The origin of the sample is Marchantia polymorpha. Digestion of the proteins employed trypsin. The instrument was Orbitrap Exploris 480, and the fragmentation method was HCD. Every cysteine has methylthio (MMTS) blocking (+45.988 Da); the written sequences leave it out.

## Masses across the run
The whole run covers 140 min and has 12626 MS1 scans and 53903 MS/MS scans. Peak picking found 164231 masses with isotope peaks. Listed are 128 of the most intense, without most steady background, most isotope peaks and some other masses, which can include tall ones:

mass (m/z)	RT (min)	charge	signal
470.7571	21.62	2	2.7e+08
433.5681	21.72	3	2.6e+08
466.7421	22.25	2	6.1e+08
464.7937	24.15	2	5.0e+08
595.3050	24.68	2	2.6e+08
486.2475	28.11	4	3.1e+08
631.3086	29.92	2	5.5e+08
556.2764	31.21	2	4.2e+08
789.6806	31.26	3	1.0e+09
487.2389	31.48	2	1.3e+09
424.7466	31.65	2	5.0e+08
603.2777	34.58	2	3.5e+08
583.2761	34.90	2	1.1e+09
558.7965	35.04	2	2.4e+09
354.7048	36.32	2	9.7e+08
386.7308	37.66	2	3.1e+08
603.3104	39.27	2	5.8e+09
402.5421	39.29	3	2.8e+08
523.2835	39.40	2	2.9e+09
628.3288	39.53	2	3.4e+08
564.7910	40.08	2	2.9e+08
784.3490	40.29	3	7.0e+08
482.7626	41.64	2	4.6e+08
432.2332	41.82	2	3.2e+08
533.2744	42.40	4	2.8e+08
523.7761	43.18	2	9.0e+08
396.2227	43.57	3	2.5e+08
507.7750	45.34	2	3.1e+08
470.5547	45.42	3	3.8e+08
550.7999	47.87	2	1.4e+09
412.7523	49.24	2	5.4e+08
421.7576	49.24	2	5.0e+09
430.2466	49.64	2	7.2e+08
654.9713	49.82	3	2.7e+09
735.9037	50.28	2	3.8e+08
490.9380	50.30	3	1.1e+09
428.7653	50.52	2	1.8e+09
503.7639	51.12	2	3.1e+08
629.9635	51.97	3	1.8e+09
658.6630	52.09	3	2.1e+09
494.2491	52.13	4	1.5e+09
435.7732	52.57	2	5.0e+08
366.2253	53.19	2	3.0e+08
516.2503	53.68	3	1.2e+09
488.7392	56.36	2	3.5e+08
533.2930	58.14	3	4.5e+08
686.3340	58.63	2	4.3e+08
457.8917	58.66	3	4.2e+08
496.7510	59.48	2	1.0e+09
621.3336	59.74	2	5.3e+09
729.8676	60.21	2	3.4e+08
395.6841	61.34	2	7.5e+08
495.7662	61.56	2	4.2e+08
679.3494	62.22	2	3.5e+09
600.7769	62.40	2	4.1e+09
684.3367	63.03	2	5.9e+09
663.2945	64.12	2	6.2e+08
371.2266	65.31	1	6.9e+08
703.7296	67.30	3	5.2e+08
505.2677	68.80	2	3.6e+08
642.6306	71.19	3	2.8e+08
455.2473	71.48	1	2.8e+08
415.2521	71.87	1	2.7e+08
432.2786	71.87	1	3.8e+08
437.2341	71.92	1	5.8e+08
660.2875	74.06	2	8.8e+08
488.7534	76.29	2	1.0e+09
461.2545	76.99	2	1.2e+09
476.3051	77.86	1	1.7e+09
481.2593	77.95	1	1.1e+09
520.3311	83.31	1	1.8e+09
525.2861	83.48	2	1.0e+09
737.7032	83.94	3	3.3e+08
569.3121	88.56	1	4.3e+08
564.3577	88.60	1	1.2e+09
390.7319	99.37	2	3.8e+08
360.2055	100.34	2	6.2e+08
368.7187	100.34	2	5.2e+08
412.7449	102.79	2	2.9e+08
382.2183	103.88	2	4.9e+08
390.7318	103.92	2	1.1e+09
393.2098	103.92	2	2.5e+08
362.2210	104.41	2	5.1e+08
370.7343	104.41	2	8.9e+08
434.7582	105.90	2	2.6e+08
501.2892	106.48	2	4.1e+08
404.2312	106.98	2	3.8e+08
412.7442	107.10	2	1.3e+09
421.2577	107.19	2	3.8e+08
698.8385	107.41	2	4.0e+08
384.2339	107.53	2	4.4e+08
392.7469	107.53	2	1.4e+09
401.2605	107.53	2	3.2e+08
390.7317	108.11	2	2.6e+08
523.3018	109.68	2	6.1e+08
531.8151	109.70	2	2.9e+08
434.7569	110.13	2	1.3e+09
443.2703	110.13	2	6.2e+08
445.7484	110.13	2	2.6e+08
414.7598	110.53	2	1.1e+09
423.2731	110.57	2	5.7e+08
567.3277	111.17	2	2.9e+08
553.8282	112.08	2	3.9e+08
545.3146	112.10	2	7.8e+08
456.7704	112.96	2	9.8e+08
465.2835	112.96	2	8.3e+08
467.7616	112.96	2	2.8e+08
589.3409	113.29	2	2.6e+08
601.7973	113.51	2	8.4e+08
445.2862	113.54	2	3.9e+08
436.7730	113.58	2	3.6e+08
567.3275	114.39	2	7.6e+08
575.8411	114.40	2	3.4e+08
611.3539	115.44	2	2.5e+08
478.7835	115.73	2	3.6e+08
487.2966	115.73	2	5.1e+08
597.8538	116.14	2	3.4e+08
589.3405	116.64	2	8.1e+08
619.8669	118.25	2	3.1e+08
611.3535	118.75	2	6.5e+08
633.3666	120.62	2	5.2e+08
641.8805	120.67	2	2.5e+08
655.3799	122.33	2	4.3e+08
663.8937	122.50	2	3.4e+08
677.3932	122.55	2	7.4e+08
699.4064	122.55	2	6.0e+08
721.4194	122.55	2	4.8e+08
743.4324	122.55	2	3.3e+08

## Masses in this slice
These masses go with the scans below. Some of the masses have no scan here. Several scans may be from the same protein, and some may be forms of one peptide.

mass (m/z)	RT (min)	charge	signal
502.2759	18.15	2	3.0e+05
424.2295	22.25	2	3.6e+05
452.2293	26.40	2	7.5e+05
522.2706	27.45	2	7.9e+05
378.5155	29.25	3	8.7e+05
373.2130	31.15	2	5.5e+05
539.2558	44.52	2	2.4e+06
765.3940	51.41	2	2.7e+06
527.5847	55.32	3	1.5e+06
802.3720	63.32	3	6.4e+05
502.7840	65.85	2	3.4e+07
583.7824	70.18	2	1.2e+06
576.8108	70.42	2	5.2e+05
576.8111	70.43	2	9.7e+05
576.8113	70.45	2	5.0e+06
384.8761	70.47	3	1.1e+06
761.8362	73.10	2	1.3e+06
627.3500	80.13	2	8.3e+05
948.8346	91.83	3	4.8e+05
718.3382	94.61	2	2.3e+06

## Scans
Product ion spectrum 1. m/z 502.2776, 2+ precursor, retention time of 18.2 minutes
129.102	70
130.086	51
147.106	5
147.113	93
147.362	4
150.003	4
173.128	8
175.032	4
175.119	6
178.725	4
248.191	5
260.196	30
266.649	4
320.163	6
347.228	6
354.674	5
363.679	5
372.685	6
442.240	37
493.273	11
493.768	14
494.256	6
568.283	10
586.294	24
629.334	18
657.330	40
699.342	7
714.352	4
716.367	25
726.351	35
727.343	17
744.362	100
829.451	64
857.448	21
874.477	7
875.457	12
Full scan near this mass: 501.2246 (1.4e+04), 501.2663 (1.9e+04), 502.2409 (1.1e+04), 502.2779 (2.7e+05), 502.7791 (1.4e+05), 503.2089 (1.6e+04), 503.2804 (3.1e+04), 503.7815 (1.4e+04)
Matches:
#1 RVADGSASLK, 98%
From: Uncharacterized protein (AXG93_3040s1360, A0A176VZT5)
Peaks accounted for: 147.113 (y1); 260.196 (y2); 347.228 (y3); 442.240 (b4); 586.294 (b6); 657.330 (b7); 744.362 (b8); 372.685 (b8^2+); 857.448 (b9); 129.102 (y1-H2O); 130.086 (y1-NH3); 568.283 (b6-H2O); 320.163 (b7-H2O^2+); 726.351 (b8-H2O); 363.679 (b8-H2O^2+); 629.334 (a7); 716.367 (a8); 829.451 (a9); 493.273 (parent-H2O^2+); 493.768 (parent-NH3^2+)

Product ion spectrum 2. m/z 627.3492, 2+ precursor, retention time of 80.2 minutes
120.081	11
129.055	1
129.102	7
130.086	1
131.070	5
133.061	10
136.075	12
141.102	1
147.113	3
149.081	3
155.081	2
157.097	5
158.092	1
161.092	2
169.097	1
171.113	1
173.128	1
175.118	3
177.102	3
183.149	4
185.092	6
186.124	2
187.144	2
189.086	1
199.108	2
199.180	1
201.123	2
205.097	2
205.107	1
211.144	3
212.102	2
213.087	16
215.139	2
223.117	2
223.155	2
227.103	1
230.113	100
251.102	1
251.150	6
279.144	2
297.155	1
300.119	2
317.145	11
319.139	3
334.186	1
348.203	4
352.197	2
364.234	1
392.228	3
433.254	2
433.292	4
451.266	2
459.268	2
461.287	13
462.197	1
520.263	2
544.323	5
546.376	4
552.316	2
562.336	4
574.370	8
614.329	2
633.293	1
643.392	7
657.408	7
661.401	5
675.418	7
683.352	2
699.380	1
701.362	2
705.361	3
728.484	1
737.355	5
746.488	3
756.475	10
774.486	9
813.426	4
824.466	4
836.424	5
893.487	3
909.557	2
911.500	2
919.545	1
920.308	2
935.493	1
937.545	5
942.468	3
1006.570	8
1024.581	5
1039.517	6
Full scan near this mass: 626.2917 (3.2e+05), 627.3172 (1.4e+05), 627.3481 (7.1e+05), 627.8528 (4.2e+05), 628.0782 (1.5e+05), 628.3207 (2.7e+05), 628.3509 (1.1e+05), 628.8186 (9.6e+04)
Matches:
#1 IPIHLTVYSPN, 98%
From: Dynamin-related protein 1E (Mp_4g10080, A0AAF6B8B5)
Peaks accounted for: 133.061 (y1); 230.113 (y2); 317.145 (y3); 211.144 (b2); 461.287 (b4); 574.370 (b5); 675.418 (b6); 774.486 (b7); 937.545 (b8); 1024.581 (b9); 212.102 (y2-H2O); 213.087 (y2-NH3); 300.119 (y3-NH3); 462.197 (y4-H2O); 657.408 (b6-H2O); 756.475 (b7-H2O); 919.545 (b8-H2O); 1006.570 (b9-H2O); 552.316 (b10-H2O^2+); 183.149 (a2); 433.292 (a4); 546.376 (a5); 746.488 (a7); 909.557 (a8); 157.097 (internal SP-CO); 173.128 (internal TV-CO); 185.092 (internal SP); 187.144 (internal LT-CO); 201.123 (internal TV); 215.139 (internal LT); 223.155 (internal IH-CO); 251.102 (internal YS); 251.150 (internal IH); 334.186 (internal HLT-H2O); 348.203 (internal PIH); 352.197 (internal HLT); 364.234 (internal IHL); 451.266 (internal HLTV); 562.336 (internal PIHLT); 661.401 (internal PIHLTV); 136.075 (Imm-Y)

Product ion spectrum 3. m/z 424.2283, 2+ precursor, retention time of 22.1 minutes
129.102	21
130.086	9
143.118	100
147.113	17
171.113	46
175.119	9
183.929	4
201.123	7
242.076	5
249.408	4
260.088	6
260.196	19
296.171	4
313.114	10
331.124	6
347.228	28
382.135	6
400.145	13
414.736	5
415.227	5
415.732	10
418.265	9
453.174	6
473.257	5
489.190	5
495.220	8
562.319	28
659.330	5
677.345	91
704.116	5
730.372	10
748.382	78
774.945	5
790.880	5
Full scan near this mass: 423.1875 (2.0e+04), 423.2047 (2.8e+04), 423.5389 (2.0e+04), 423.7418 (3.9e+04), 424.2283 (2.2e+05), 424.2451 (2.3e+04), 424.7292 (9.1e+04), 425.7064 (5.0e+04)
Compared with scan 1, the neutral mass is about 156.10 Da lighter. The peaks in common include that scan's y1, y2 and y3.
Matches:
#1 VADGSASLK, 99%
From: Uncharacterized protein (AXG93_3040s1360, A0A176VZT5)
Peaks accounted for: 147.113 (y1); 260.196 (y2); 347.228 (y3); 418.265 (y4); 562.319 (y6); 677.345 (y7); 748.382 (y8); 171.113 (b2); 129.102 (y1-H2O); 130.086 (y1-NH3); 201.123 (y4-NH3^2+); 659.330 (y7-H2O); 730.372 (y8-H2O); 143.118 (a2); 415.227 (parent-H2O^2+); 242.076 (internal DGS-H2O); 260.088 (internal DGS); 331.124 (internal ADGS)

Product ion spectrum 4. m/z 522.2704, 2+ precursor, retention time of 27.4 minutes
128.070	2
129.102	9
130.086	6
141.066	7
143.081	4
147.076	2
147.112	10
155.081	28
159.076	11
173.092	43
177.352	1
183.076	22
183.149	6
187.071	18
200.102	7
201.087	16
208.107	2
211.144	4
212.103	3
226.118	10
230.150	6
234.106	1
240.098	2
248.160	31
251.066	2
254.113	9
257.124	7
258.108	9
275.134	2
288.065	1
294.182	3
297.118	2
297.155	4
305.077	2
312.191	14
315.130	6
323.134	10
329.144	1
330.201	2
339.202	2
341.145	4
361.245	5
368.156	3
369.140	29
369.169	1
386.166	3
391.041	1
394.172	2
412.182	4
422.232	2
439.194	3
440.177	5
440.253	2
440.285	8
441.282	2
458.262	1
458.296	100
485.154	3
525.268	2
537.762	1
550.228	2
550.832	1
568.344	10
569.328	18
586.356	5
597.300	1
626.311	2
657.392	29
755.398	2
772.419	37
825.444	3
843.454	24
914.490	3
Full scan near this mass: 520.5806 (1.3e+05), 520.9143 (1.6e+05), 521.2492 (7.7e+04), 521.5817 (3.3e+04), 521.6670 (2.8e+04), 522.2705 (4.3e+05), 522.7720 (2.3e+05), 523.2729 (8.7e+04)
Matches:
#1 EAADAQPLTK, 99%
From: Uncharacterized protein (AXG93_3040s1360, A0A176VZT5)
Peaks accounted for: 147.112 (y1); 248.160 (y2); 361.245 (y3); 458.296 (y4); 586.356 (y5); 657.392 (y6); 772.419 (y7); 843.454 (y8); 422.232 (y8^2+); 914.490 (y9); 201.087 (b2); 129.102 (y1-H2O); 130.086 (y1-NH3); 230.150 (y2-H2O); 440.285 (y4-H2O); 568.344 (y5-H2O); 569.328 (y5-NH3); 755.398 (y7-NH3); 825.444 (y8-H2O); 183.076 (b2-H2O); 254.113 (b3-H2O); 369.140 (b4-H2O); 440.177 (b5-H2O); 173.092 (a2); 143.081 (internal AA); 159.076 (internal AD-CO); 183.149 (internal PL-CO); 187.071 (internal AD); 200.102 (internal AQ); 211.144 (internal PL); 226.118 (internal QP); 258.108 (internal AAD); 294.182 (internal PLT-H2O); 297.155 (internal AQP); 312.191 (internal PLT); 315.130 (internal DAQ); 329.144 (internal AADA); 339.202 (internal QPL); 386.166 (internal ADAQ); 412.182 (internal DAQP); 440.253 (internal QPLT)

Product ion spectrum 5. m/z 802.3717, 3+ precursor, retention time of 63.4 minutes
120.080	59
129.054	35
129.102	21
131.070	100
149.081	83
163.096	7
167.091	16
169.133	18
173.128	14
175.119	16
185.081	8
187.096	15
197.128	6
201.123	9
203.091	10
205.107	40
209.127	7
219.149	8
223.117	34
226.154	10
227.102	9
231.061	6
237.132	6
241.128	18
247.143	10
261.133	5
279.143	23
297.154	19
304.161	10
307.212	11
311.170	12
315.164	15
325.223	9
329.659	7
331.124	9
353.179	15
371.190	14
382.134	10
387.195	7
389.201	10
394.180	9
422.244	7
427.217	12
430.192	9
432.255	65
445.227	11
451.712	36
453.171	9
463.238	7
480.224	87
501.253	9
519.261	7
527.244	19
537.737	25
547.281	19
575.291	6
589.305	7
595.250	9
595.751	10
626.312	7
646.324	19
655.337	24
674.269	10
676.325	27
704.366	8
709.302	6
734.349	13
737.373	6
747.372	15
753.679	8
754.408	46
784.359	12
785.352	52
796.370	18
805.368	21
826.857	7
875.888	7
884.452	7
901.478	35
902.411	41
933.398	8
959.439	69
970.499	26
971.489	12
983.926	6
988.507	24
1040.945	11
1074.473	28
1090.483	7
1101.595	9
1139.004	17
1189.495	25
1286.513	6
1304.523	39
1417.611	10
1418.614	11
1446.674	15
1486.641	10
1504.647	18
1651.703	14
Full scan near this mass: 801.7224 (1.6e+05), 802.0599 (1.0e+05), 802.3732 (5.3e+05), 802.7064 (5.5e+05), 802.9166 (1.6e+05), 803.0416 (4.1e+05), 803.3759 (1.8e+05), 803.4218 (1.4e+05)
Matches:
#1 KPVNTDVFSLDDDGPEEDKRE, 99%
From: GOST seven transmembrane domain-containing protein (AXG93_702s1270, A0A176WA64)
Peaks accounted for: 304.161 (y2); 432.255 (y3); 547.281 (y4); 676.325 (y5); 805.368 (y6); 902.411 (y7); 451.712 (y7^2+); 959.439 (y8); 480.224 (y8^2+); 1074.473 (y9); 537.737 (y9^2+); 1189.495 (y10); 595.250 (y10^2+); 1304.523 (y11); 1417.611 (y12); 709.302 (y12^2+); 1504.647 (y13); 1651.703 (y14); 875.888 (y15^2+); 933.398 (y16^2+); 983.926 (y17^2+); 1040.945 (y18^2+); 1090.483 (y19^2+); 1139.004 (y20^2+); 226.154 (b2); 325.223 (b3); 655.337 (b6); 754.408 (b7); 901.478 (b8); 988.507 (b9); 1101.595 (b10); 1446.674 (b13); 329.659 (y5-H2O^2+); 394.180 (y6-H2O^2+); 1286.513 (y11-H2O); 209.127 (b2-NH3); 307.212 (b3-H2O); 737.373 (b7-NH3); 884.452 (b8-NH3); 970.499 (b9-H2O); 971.489 (b9-NH3); 796.370 (parent-H2O^3+); 169.133 (internal PV-CO); 173.128 (internal SL-CO); 197.128 (internal PV); 201.123 (internal SL); 219.149 (internal VF-CO); 227.102 (internal PE); 231.061 (internal DD); 247.143 (internal VF); 297.154 (internal VNT-H2O); 311.170 (internal PVN); 315.164 (internal VNT); 331.124 (internal NTD); 430.192 (internal VNTD); 527.244 (internal PVNTD); 626.312 (internal PVNTDV); 120.080 (Imm-F); 595.751 (y10^2+ isotope); 1418.614 (y12 isotope)

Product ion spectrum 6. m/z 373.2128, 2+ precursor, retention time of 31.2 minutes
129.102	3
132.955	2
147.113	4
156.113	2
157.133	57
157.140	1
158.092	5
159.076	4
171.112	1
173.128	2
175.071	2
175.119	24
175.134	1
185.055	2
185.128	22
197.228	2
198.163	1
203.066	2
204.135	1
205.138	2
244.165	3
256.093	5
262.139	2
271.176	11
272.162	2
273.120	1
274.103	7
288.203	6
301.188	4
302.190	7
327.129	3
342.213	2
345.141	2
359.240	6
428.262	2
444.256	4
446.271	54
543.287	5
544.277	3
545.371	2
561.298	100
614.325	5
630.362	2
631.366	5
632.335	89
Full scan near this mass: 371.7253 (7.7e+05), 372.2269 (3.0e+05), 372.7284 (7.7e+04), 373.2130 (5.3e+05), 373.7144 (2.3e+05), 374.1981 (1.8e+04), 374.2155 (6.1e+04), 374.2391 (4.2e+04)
Matches:
#1 LADSALR, 99%
From: Uncharacterized protein (AXG93_868s1300, A0A176VLT6)
Peaks accounted for: 175.119 (y1); 288.203 (y2); 359.240 (y3); 446.271 (y4); 561.298 (y5); 632.335 (y6); 185.128 (b2); 158.092 (y1-NH3); 271.176 (y2-NH3); 342.213 (y3-NH3); 428.262 (y4-H2O); 543.287 (y5-H2O); 544.277 (y5-NH3); 614.325 (y6-H2O); 157.133 (a2); 272.162 (a3); 159.076 (internal SA); 175.071 (internal DS-CO); 185.055 (internal DS-H2O); 203.066 (internal DS); 256.093 (internal ADS-H2O); 274.103 (internal ADS); 345.141 (internal ADSA)

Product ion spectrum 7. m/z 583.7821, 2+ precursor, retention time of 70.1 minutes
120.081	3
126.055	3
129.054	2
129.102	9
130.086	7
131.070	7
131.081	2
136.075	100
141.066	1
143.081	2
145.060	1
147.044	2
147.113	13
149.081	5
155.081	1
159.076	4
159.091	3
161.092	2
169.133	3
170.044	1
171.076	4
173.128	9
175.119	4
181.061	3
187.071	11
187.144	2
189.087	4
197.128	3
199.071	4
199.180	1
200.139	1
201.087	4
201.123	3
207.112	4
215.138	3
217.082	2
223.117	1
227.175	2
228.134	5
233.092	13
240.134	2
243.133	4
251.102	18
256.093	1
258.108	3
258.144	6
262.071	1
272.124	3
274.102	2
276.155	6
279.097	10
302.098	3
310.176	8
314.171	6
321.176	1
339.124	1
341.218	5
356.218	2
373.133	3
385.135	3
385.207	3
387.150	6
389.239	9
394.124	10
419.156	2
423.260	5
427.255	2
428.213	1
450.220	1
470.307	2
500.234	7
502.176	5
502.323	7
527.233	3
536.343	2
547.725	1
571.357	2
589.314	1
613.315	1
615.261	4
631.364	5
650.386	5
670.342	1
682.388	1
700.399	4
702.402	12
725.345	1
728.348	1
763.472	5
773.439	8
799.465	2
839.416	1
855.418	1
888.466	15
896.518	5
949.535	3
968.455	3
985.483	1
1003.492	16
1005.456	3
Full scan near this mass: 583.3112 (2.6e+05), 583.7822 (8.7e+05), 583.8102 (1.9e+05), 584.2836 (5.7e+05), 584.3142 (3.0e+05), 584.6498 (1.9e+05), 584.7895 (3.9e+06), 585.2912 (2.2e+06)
Matches:
#1 YDDAAELLEK, 99%
From: Uncharacterized protein (AXG93_3128s1170, A0A176WE52)
Peaks accounted for: 147.113 (y1); 276.155 (y2); 389.239 (y3); 502.323 (y4); 631.364 (y5); 702.402 (y6); 773.439 (y7); 888.466 (y8); 1003.492 (y9); 279.097 (b2); 394.124 (b3); 129.102 (y1-H2O); 130.086 (y1-NH3); 258.144 (y2-H2O); 985.483 (y9-H2O); 251.102 (a2); 143.081 (internal AA); 159.076 (internal DA-CO); 187.071 (internal DA); 199.180 (internal LL-CO); 201.087 (internal AE); 215.138 (internal EL-CO); 227.175 (internal LL); 243.133 (internal EL); 258.108 (internal DAA); 272.124 (internal AAE); 302.098 (internal DDA); 314.171 (internal AEL); 356.218 (internal ELL); 373.133 (internal DDAA); 385.207 (internal AAEL); 387.150 (internal DAAE); 427.255 (internal AELL); 136.075 (Imm-Y)
Probably mixed in: TPSAALENAPVETPVVR, 3+, precursor 584.31. Ions: 175.119 (y1); 428.213 (b5); 470.307 (y4); 571.357 (y5); 670.342 (b7); 700.399 (y6); 799.465 (y7); 855.418 (b9); 896.518 (y8)

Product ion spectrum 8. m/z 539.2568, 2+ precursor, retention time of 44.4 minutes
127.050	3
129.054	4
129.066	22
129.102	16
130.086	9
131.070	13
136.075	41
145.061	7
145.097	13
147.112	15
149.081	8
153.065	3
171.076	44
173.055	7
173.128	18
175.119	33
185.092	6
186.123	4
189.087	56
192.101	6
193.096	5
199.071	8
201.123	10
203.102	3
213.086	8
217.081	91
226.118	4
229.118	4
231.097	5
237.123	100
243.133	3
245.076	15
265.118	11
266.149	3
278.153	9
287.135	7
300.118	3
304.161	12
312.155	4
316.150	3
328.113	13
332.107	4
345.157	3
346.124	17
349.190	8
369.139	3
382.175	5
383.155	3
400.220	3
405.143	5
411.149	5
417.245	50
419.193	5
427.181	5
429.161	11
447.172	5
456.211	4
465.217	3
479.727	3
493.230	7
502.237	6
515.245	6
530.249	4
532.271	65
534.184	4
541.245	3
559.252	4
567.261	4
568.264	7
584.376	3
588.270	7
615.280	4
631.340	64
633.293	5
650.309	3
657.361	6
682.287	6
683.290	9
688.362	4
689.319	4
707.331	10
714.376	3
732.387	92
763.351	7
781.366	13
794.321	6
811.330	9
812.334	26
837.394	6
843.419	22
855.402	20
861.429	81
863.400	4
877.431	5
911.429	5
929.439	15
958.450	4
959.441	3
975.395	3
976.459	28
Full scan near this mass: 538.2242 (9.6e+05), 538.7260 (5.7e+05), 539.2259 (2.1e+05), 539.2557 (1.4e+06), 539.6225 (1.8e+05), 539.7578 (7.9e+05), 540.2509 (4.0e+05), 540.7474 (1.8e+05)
Matches:
#1 TDETVDLER, 99%
From: Plasma membrane ATPase (AXG93_3856s1110, A0A176VXJ0)
Peaks accounted for: 175.119 (y1); 304.161 (y2); 417.245 (y3); 532.271 (y4); 631.340 (y5); 732.387 (y6); 861.429 (y7); 976.459 (y8); 217.081 (b2); 346.124 (b3); 447.172 (b4); 287.135 (y2-NH3); 400.220 (y3-NH3); 515.245 (y4-NH3); 714.376 (y6-H2O); 843.419 (y7-H2O); 958.450 (y8-H2O); 479.727 (y8-H2O^2+); 199.071 (b2-H2O); 328.113 (b3-H2O); 429.161 (b4-H2O); 189.087 (a2); 530.249 (parent-H2O^2+); 173.128 (internal TV-CO); 201.123 (internal TV); 203.102 (internal ET-CO); 213.086 (internal ET-H2O); 229.118 (internal DL); 231.097 (internal ET); 243.133 (internal LE); 245.076 (internal DE); 316.150 (internal TVD)

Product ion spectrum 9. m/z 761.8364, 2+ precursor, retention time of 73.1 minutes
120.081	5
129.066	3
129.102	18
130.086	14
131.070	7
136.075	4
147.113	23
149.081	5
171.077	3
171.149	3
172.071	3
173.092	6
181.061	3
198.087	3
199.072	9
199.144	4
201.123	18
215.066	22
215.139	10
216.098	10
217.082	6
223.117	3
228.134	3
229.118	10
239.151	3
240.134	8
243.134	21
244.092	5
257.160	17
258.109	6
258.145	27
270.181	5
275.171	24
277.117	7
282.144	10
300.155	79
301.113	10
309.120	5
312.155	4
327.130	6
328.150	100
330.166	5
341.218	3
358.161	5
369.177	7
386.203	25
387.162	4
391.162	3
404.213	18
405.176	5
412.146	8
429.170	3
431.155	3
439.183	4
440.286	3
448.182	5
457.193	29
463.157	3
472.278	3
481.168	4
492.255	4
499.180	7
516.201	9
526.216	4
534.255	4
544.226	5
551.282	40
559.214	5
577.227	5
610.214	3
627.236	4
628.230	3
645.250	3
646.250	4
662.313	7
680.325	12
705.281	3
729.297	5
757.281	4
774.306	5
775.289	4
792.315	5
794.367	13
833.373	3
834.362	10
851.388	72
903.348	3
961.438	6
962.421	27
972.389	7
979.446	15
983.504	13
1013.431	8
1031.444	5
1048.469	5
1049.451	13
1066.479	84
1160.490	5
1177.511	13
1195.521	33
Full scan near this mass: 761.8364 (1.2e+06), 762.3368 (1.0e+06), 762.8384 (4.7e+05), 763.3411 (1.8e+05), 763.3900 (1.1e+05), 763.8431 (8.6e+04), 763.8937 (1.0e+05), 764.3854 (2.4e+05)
Matches:
#1 (+42.01)-GDLESQGNEFEQK, 99%
From: Uncharacterized protein (AXG93_3128s1170, A0A176WE52)
Peaks accounted for: 147.113 (y1); 275.171 (y2); 404.213 (y3); 551.282 (y4); 680.325 (y5); 794.367 (y6); 851.388 (y7); 979.446 (y8); 1066.479 (y9); 1195.521 (y10); 215.066 (b2); 328.150 (b3); 457.193 (b4); 544.226 (b5); 729.297 (b7); 972.389 (b9); 129.102 (y1-H2O); 130.086 (y1-NH3); 257.160 (y2-H2O); 258.145 (y2-NH3); 386.203 (y3-H2O); 534.255 (y4-NH3); 662.313 (y5-H2O); 833.373 (y7-H2O); 834.362 (y7-NH3); 961.438 (y8-H2O); 962.421 (y8-NH3); 1048.469 (y9-H2O); 1049.451 (y9-NH3); 1177.511 (y10-H2O); 439.183 (b4-H2O); 526.216 (b5-H2O); 300.155 (a3); 172.071 (internal GN); 198.087 (internal SQ-H2O); 199.072 (internal ES-H2O); 201.123 (internal DL-CO); 215.139 (internal LE-CO); 216.098 (internal SQ); 217.082 (internal ES); 229.118 (internal DL); 243.134 (internal LE); 244.092 (internal NE); 258.109 (internal EQ); 277.117 (internal EF); 301.113 (internal GNE); 312.155 (internal LES-H2O); 330.166 (internal LES); 358.161 (internal DLE); 387.162 (internal SQGN); 391.162 (internal NEF); 405.176 (internal FEQ); 429.170 (internal QGNE); 448.182 (internal GNEF); 120.081 (Imm-F)

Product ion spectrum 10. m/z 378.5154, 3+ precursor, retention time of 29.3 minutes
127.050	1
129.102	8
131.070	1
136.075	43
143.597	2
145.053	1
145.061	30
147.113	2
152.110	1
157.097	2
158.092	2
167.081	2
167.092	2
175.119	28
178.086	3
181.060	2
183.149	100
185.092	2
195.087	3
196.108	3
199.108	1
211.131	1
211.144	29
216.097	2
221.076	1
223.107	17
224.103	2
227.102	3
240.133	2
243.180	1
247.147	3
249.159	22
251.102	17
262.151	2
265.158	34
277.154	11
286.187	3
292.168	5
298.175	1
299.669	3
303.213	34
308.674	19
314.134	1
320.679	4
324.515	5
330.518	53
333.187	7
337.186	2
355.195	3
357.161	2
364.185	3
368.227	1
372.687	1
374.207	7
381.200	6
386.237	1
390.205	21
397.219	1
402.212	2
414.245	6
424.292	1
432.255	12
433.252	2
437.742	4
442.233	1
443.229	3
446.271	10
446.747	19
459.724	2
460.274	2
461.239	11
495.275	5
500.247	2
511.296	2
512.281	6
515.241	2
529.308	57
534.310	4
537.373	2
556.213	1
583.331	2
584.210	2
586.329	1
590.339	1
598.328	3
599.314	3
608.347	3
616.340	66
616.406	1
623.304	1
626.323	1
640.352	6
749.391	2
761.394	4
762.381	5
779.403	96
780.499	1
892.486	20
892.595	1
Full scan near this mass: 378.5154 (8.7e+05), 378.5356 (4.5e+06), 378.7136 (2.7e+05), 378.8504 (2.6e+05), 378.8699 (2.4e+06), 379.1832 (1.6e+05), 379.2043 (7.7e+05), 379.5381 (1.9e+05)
Matches:
#1 SQDYGHLASR, 90%
From: Dynamin-related protein 1E (Mp_4g10080, A0AAF6B8B5)
Peaks accounted for: 175.119 (y1); 262.151 (y2); 333.187 (y3); 446.271 (y4); 583.331 (y5); 292.168 (y5^2+); 640.352 (y6); 320.679 (y6^2+); 402.212 (y7^2+); 459.724 (y8^2+); 216.097 (b2); 158.092 (y1-NH3); 515.241 (y9-NH3^2+); 136.075 (Imm-Y)

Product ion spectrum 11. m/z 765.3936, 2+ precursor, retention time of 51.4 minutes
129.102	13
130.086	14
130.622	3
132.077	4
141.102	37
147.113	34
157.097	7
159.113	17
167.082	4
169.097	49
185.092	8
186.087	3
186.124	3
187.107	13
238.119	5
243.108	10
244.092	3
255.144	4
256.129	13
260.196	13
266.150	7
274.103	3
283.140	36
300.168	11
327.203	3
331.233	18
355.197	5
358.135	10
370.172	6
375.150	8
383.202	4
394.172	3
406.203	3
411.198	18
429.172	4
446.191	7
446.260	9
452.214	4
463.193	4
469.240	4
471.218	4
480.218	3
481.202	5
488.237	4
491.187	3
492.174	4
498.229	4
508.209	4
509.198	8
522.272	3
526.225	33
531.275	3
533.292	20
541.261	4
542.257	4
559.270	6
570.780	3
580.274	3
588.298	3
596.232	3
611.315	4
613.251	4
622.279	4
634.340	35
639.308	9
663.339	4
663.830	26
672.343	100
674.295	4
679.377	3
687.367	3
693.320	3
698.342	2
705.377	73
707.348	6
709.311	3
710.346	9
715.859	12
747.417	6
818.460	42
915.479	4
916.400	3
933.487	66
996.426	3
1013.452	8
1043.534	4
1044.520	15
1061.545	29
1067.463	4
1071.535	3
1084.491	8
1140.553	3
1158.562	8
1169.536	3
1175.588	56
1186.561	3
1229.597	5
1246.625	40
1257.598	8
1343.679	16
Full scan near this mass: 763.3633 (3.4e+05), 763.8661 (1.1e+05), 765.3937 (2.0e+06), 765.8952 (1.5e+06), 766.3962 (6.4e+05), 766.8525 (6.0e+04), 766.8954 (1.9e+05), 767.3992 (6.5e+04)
Matches:
#1 VSPANQDIATSDAIK, 99%
From: Dynamin-related protein 1E (Mp_4g10080, A0AAF6B8B5)
Peaks accounted for: 147.113 (y1); 260.196 (y2); 331.233 (y3); 446.260 (y4); 533.292 (y5); 634.340 (y6); 705.377 (y7); 818.460 (y8); 933.487 (y9); 1061.545 (y10); 531.275 (y10^2+); 1175.588 (y11); 588.298 (y11^2+); 1246.625 (y12); 1343.679 (y13); 672.343 (y13^2+); 715.859 (y14^2+); 187.107 (b2); 355.197 (b4); 469.240 (b5); 129.102 (y1-H2O); 130.086 (y1-NH3); 687.367 (y7-H2O); 915.479 (y9-H2O); 1043.534 (y10-H2O); 1044.520 (y10-NH3); 522.272 (y10-H2O^2+); 1158.562 (y11-NH3); 1229.597 (y12-NH3); 663.339 (y13-H2O^2+); 663.830 (y13-NH3^2+); 707.348 (y14-NH3^2+); 169.097 (b2-H2O); 266.150 (b3-H2O); 452.214 (b5-NH3); 580.274 (b6-NH3); 159.113 (a2); 327.203 (a4); 157.097 (internal SP-CO); 167.082 (internal SP-H2O); 185.092 (internal SP); 186.087 (internal AN); 238.119 (internal SPA-H2O); 243.108 (internal NQ); 244.092 (internal QD); 256.129 (internal SPA); 274.103 (internal SDA); 283.140 (internal PAN); 358.135 (internal NQD); 370.172 (internal SPAN); 375.150 (internal ATSD); 411.198 (internal PANQ); 429.172 (internal ANQD); 471.218 (internal NQDI); 526.225 (internal PANQD); 639.308 (internal PANQDI)

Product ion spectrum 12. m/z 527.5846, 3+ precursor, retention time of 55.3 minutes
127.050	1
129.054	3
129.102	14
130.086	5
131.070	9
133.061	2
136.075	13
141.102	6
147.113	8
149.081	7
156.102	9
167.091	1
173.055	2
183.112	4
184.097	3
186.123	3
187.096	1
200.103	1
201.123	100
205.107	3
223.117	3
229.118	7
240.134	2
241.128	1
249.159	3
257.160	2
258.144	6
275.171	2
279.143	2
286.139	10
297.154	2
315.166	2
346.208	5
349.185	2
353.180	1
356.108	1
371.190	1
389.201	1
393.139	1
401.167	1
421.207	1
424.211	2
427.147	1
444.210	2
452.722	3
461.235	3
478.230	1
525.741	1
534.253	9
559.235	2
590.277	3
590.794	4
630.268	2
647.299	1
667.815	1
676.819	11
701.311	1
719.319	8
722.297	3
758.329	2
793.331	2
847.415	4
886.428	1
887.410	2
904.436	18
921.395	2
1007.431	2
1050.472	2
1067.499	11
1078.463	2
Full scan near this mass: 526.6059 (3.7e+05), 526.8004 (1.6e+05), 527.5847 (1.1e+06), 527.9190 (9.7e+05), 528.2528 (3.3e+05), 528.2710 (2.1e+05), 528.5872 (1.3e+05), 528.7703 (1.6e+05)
Matches:
#1 DIGDIYGKEEDAQK, 99%
From: Uncharacterized protein (AXG93_3128s1170, A0A176WE52)
Peaks accounted for: 147.113 (y1); 275.171 (y2); 346.208 (y3); 461.235 (y4); 590.277 (y5); 719.319 (y6); 847.415 (y7); 424.211 (y7^2+); 904.436 (y8); 452.722 (y8^2+); 1067.499 (y9); 534.253 (y9^2+); 590.794 (y10^2+); 676.819 (y12^2+); 229.118 (b2); 286.139 (b3); 401.167 (b4); 129.102 (y1-H2O); 130.086 (y1-NH3); 257.160 (y2-H2O); 444.210 (y4-NH3); 701.311 (y6-H2O); 886.428 (y8-H2O); 887.410 (y8-NH3); 1050.472 (y9-NH3); 525.741 (y9-NH3^2+); 667.815 (y12-H2O^2+); 201.123 (a2); 258.144 (a3); 173.055 (internal GD); 186.123 (internal GK); 200.103 (internal AQ); 297.154 (internal GKE-H2O); 315.166 (internal GKE); 349.185 (internal YGK); 478.230 (internal YGKE); 136.075 (Imm-Y)

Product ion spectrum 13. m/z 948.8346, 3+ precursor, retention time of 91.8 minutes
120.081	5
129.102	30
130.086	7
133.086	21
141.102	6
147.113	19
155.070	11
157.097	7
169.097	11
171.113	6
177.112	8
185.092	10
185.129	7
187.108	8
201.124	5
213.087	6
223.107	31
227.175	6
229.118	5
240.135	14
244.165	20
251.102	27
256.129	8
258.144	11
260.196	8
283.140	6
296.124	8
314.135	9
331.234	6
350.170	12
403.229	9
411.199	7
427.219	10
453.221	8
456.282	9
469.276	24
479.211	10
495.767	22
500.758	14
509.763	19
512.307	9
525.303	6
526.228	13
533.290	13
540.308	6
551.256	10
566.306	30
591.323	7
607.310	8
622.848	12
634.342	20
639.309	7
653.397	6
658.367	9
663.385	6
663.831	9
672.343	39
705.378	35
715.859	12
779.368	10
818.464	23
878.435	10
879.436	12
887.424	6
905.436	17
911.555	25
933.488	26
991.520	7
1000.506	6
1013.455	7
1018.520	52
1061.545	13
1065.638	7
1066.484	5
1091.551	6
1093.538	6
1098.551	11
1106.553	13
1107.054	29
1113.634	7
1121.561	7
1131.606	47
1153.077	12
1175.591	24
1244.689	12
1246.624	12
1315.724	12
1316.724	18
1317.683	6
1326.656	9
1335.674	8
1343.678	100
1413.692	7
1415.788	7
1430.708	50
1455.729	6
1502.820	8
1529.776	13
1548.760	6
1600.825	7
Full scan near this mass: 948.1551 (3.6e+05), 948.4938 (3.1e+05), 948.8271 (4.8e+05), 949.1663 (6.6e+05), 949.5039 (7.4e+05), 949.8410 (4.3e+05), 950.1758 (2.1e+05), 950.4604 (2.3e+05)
Relative to scan 11, the neutral mass is about 1314.71 Da heavier. The peaks in common include that scan's y8, y9, y10, y11, y12, y13, y13^2+ and y14^2+.
Matches:
#1 SYVEKPNSIILAVSPANQDIATSDAIK, 99%
From: Dynamin-related protein 1E (Mp_4g10080, A0AAF6B8B5)
Peaks accounted for: 147.113 (y1); 260.196 (y2); 331.234 (y3); 533.290 (y5); 634.342 (y6); 705.378 (y7); 818.464 (y8); 933.488 (y9); 1061.545 (y10); 1175.591 (y11); 1246.624 (y12); 1343.678 (y13); 672.343 (y13^2+); 1430.708 (y14); 715.859 (y14^2+); 1529.776 (y15); 1600.825 (y16); 251.102 (b2); 350.170 (b3); 479.211 (b4); 607.310 (b5); 905.436 (b8); 453.221 (b8^2+); 1018.520 (b9); 509.763 (b9^2+); 1131.606 (b10); 566.306 (b10^2+); 1244.689 (b11); 622.848 (b11^2+); 1315.724 (b12); 658.367 (b12^2+); 129.102 (y1-H2O); 130.086 (y1-NH3); 258.144 (y5-H2O^2+); 1326.656 (y13-NH3); 663.831 (y13-NH3^2+); 1413.692 (y14-NH3); 887.424 (b8-H2O); 1000.506 (b9-H2O); 500.758 (b9-H2O^2+); 223.107 (a2); 141.102 (internal PA-CO); 157.097 (internal SP-CO); 169.097 (internal PA); 171.113 (internal AV); 185.092 (internal SP); 185.129 (internal LA); 187.108 (internal VS); 201.124 (internal SI); 227.175 (internal II); 229.118 (internal VE); 256.129 (internal SPA); 283.140 (internal PAN); 411.199 (internal PANQ); 525.303 (internal PNSII); 526.228 (internal PANQD); 639.309 (internal PANQDI); 1316.724 (b12 isotope)

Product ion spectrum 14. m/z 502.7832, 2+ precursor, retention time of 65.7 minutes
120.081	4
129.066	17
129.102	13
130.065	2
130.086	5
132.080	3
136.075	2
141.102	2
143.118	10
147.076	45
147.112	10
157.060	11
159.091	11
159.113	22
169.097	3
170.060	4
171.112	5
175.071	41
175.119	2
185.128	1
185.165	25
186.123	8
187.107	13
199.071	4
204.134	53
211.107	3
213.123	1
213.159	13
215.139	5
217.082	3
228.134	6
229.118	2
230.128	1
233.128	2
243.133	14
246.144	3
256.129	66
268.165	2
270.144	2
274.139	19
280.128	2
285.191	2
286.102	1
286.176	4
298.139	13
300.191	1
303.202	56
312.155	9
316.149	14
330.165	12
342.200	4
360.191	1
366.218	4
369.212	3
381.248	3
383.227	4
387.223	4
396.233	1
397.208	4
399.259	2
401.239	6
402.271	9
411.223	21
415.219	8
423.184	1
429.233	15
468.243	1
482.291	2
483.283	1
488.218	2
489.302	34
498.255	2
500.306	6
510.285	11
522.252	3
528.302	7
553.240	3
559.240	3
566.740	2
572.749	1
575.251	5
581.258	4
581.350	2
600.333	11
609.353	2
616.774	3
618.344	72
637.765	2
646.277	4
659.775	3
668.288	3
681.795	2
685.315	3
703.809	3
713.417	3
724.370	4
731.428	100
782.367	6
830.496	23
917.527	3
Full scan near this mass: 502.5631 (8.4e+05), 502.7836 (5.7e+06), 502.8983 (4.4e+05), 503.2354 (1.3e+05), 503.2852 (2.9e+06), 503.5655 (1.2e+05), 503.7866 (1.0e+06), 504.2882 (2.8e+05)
Matches:
#1 SSVLESVVGK, 99%
From: Dynamin-related protein 1E (Mp_4g10080, A0AAF6B8B5)
Peaks accounted for: 147.112 (y1); 204.134 (y2); 303.202 (y3); 402.271 (y4); 489.302 (y5); 618.344 (y6); 731.428 (y7); 366.218 (y7^2+); 830.496 (y8); 917.527 (y9); 175.071 (b2); 274.139 (b3); 387.223 (b4); 129.102 (y1-H2O); 130.086 (y1-NH3); 186.123 (y2-H2O); 187.107 (y2-NH3); 285.191 (y3-H2O); 286.176 (y3-NH3); 600.333 (y6-H2O); 713.417 (y7-H2O); 157.060 (b2-H2O); 256.129 (b3-H2O); 369.212 (b4-H2O); 498.255 (b5-H2O); 147.076 (a2); 246.144 (a3); 185.165 (internal VL-CO); 199.071 (internal ES-H2O); 213.159 (internal VL); 215.139 (internal LE-CO); 217.082 (internal ES); 243.133 (internal LE); 298.139 (internal ESV-H2O); 300.191 (internal SVL); 312.155 (internal LES-H2O); 316.149 (internal ESV); 330.165 (internal LES); 342.200 (internal VLE); 415.219 (internal ESVV); 429.233 (internal SVLE)

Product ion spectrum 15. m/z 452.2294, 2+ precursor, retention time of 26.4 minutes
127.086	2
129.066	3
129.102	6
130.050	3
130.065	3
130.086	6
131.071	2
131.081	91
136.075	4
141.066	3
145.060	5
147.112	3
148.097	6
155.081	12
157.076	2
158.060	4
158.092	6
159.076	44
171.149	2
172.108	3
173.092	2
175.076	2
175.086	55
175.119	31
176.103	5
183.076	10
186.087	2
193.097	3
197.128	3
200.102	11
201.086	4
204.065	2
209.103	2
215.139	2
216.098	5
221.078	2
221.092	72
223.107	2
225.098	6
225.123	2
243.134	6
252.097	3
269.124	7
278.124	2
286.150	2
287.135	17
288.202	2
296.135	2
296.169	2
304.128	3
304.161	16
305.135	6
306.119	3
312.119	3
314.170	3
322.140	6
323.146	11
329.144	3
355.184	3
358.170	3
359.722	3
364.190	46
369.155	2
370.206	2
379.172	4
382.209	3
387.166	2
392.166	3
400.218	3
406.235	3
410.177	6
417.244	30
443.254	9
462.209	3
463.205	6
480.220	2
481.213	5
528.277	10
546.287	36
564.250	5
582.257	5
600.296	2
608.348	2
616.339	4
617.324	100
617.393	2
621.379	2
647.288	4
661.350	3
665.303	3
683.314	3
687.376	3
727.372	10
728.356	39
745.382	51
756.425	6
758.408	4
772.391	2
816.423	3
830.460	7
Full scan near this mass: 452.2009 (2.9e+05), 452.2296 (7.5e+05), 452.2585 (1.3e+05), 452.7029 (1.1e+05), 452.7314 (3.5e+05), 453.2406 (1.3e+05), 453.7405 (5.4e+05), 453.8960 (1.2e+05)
Matches:
#1 SAQAELER, 99%
From: PH domain-containing protein (Mp_3g16960, A0AAF6B1M9)
Peaks accounted for: 175.119 (y1); 304.161 (y2); 417.244 (y3); 546.287 (y4); 617.324 (y5); 745.382 (y6); 816.423 (y7); 159.076 (b2); 287.135 (b3); 358.170 (b4); 600.296 (b6); 158.092 (y1-NH3); 286.150 (y2-H2O); 400.218 (y3-NH3); 528.277 (y4-H2O); 727.372 (y6-H2O); 728.356 (y6-NH3); 364.190 (y6-H2O^2+); 141.066 (b2-H2O); 269.124 (b3-H2O); 131.081 (a2); 172.108 (internal AQ-CO); 173.092 (internal AE-CO); 183.076 (internal AE-H2O); 200.102 (internal AQ); 201.086 (internal AE); 215.139 (internal EL-CO); 225.123 (internal EL-H2O); 243.134 (internal EL); 314.170 (internal AEL); 329.144 (internal QAE)

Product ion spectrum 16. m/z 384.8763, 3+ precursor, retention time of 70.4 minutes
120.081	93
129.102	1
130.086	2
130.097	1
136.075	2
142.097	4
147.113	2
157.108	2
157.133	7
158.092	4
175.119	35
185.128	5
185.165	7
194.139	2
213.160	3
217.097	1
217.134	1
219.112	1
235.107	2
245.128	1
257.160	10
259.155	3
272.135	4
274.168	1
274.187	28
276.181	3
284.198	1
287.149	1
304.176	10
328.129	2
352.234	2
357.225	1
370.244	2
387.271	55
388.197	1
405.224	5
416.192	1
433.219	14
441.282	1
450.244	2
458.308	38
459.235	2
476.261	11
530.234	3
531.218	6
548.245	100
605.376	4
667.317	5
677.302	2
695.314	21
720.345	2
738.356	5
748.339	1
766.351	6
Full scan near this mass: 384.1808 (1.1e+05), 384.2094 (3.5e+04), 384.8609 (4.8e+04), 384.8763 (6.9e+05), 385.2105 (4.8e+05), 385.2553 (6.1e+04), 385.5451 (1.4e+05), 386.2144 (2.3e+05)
Matches:
#1 RFEDFALVR, 99%
From: Dynamin-related protein 1E (Mp_4g10080, A0AAF6B8B5)
Peaks accounted for: 175.119 (y1); 274.187 (y2); 387.271 (y3); 194.139 (y3^2+); 458.308 (y4); 605.376 (y5); 304.176 (b2); 433.219 (b3); 548.245 (b4); 695.314 (b5); 766.351 (b6); 157.108 (y1-H2O); 158.092 (y1-NH3); 257.160 (y2-NH3); 370.244 (y3-NH3); 441.282 (y4-NH3); 287.149 (b2-NH3); 416.192 (b3-NH3); 530.234 (b4-H2O); 531.218 (b4-NH3); 677.302 (b5-H2O); 748.339 (b6-H2O); 276.181 (a2); 405.224 (a3); 667.317 (a5); 738.356 (a6); 157.133 (internal AL-CO); 185.128 (internal AL); 185.165 (internal LV-CO); 213.160 (internal LV); 219.112 (internal FA); 284.198 (internal ALV); 120.081 (Imm-F)

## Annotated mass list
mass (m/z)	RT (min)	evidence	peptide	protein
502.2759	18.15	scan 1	RVADGSASLK	Uncharacterized protein (A0A176VZT5)
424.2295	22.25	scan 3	VADGSASLK	Uncharacterized protein (A0A176VZT5)
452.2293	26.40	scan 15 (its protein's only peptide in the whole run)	SAQAELER	PH domain-containing protein (A0AAF6B1M9) (rests on one peptide)
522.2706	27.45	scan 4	EAADAQPLTK	Uncharacterized protein (A0A176VZT5)
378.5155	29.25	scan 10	SQDYGHLASR	Dynamin-related protein 1E (A0AAF6B8B5)
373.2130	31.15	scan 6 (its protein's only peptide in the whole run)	LADSALR	Uncharacterized protein (A0A176VLT6) (rests on one peptide)
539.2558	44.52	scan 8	TDETVDLER	Plasma membrane ATPase (A0A176VXJ0)
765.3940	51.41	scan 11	VSPANQDIATSDAIK	Dynamin-related protein 1E (A0AAF6B8B5)
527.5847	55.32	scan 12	DIGDIYGKEEDAQK	Uncharacterized protein (A0A176WE52)
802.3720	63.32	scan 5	KPVNTDVFSLDDDGPEEDKRE	GOST seven transmembrane domain-containing protein (A0A176WA64)
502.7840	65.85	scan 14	SSVLESVVGK	Dynamin-related protein 1E (A0AAF6B8B5)
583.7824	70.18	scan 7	YDDAAELLEK	Uncharacterized protein (A0A176WE52)
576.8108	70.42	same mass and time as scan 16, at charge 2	RFEDFALVR	Dynamin-related protein 1E (A0AAF6B8B5)
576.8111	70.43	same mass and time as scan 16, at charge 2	RFEDFALVR	Dynamin-related protein 1E (A0AAF6B8B5)
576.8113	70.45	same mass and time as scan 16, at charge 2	RFEDFALVR	Dynamin-related protein 1E (A0AAF6B8B5)
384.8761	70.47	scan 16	RFEDFALVR	Dynamin-related protein 1E (A0AAF6B8B5)
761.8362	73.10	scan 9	(+42.01)-GDLESQGNEFEQK	Uncharacterized protein (A0A176WE52)
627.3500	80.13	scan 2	IPIHLTVYSPN	Dynamin-related protein 1E (A0AAF6B8B5)
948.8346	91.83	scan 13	SYVEKPNSIILAVSPANQDIATSDAIK	Dynamin-related protein 1E (A0AAF6B8B5)
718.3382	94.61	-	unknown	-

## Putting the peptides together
- Scans 1, 3 and 4: 3 peptides of Uncharacterized protein (AXG93_3040s1360, A0A176VZT5). These scans cover residues 341-350 and 352-361 of its 401 residues.
- Scans 2, 10, 11, 13, 14 and 16: 6 peptides of Dynamin-related protein 1E (Mp_4g10080, A0AAF6B8B5). These scans cover residues 48-57, 96-104, 123-133, 167-193 and 267-276 of its 646 residues.
- Scans 7, 9 and 12: 3 peptides of Uncharacterized protein (AXG93_3128s1170, A0A176WE52). These scans cover residues 2-14, 29-38 and 183-196 of its 339 residues.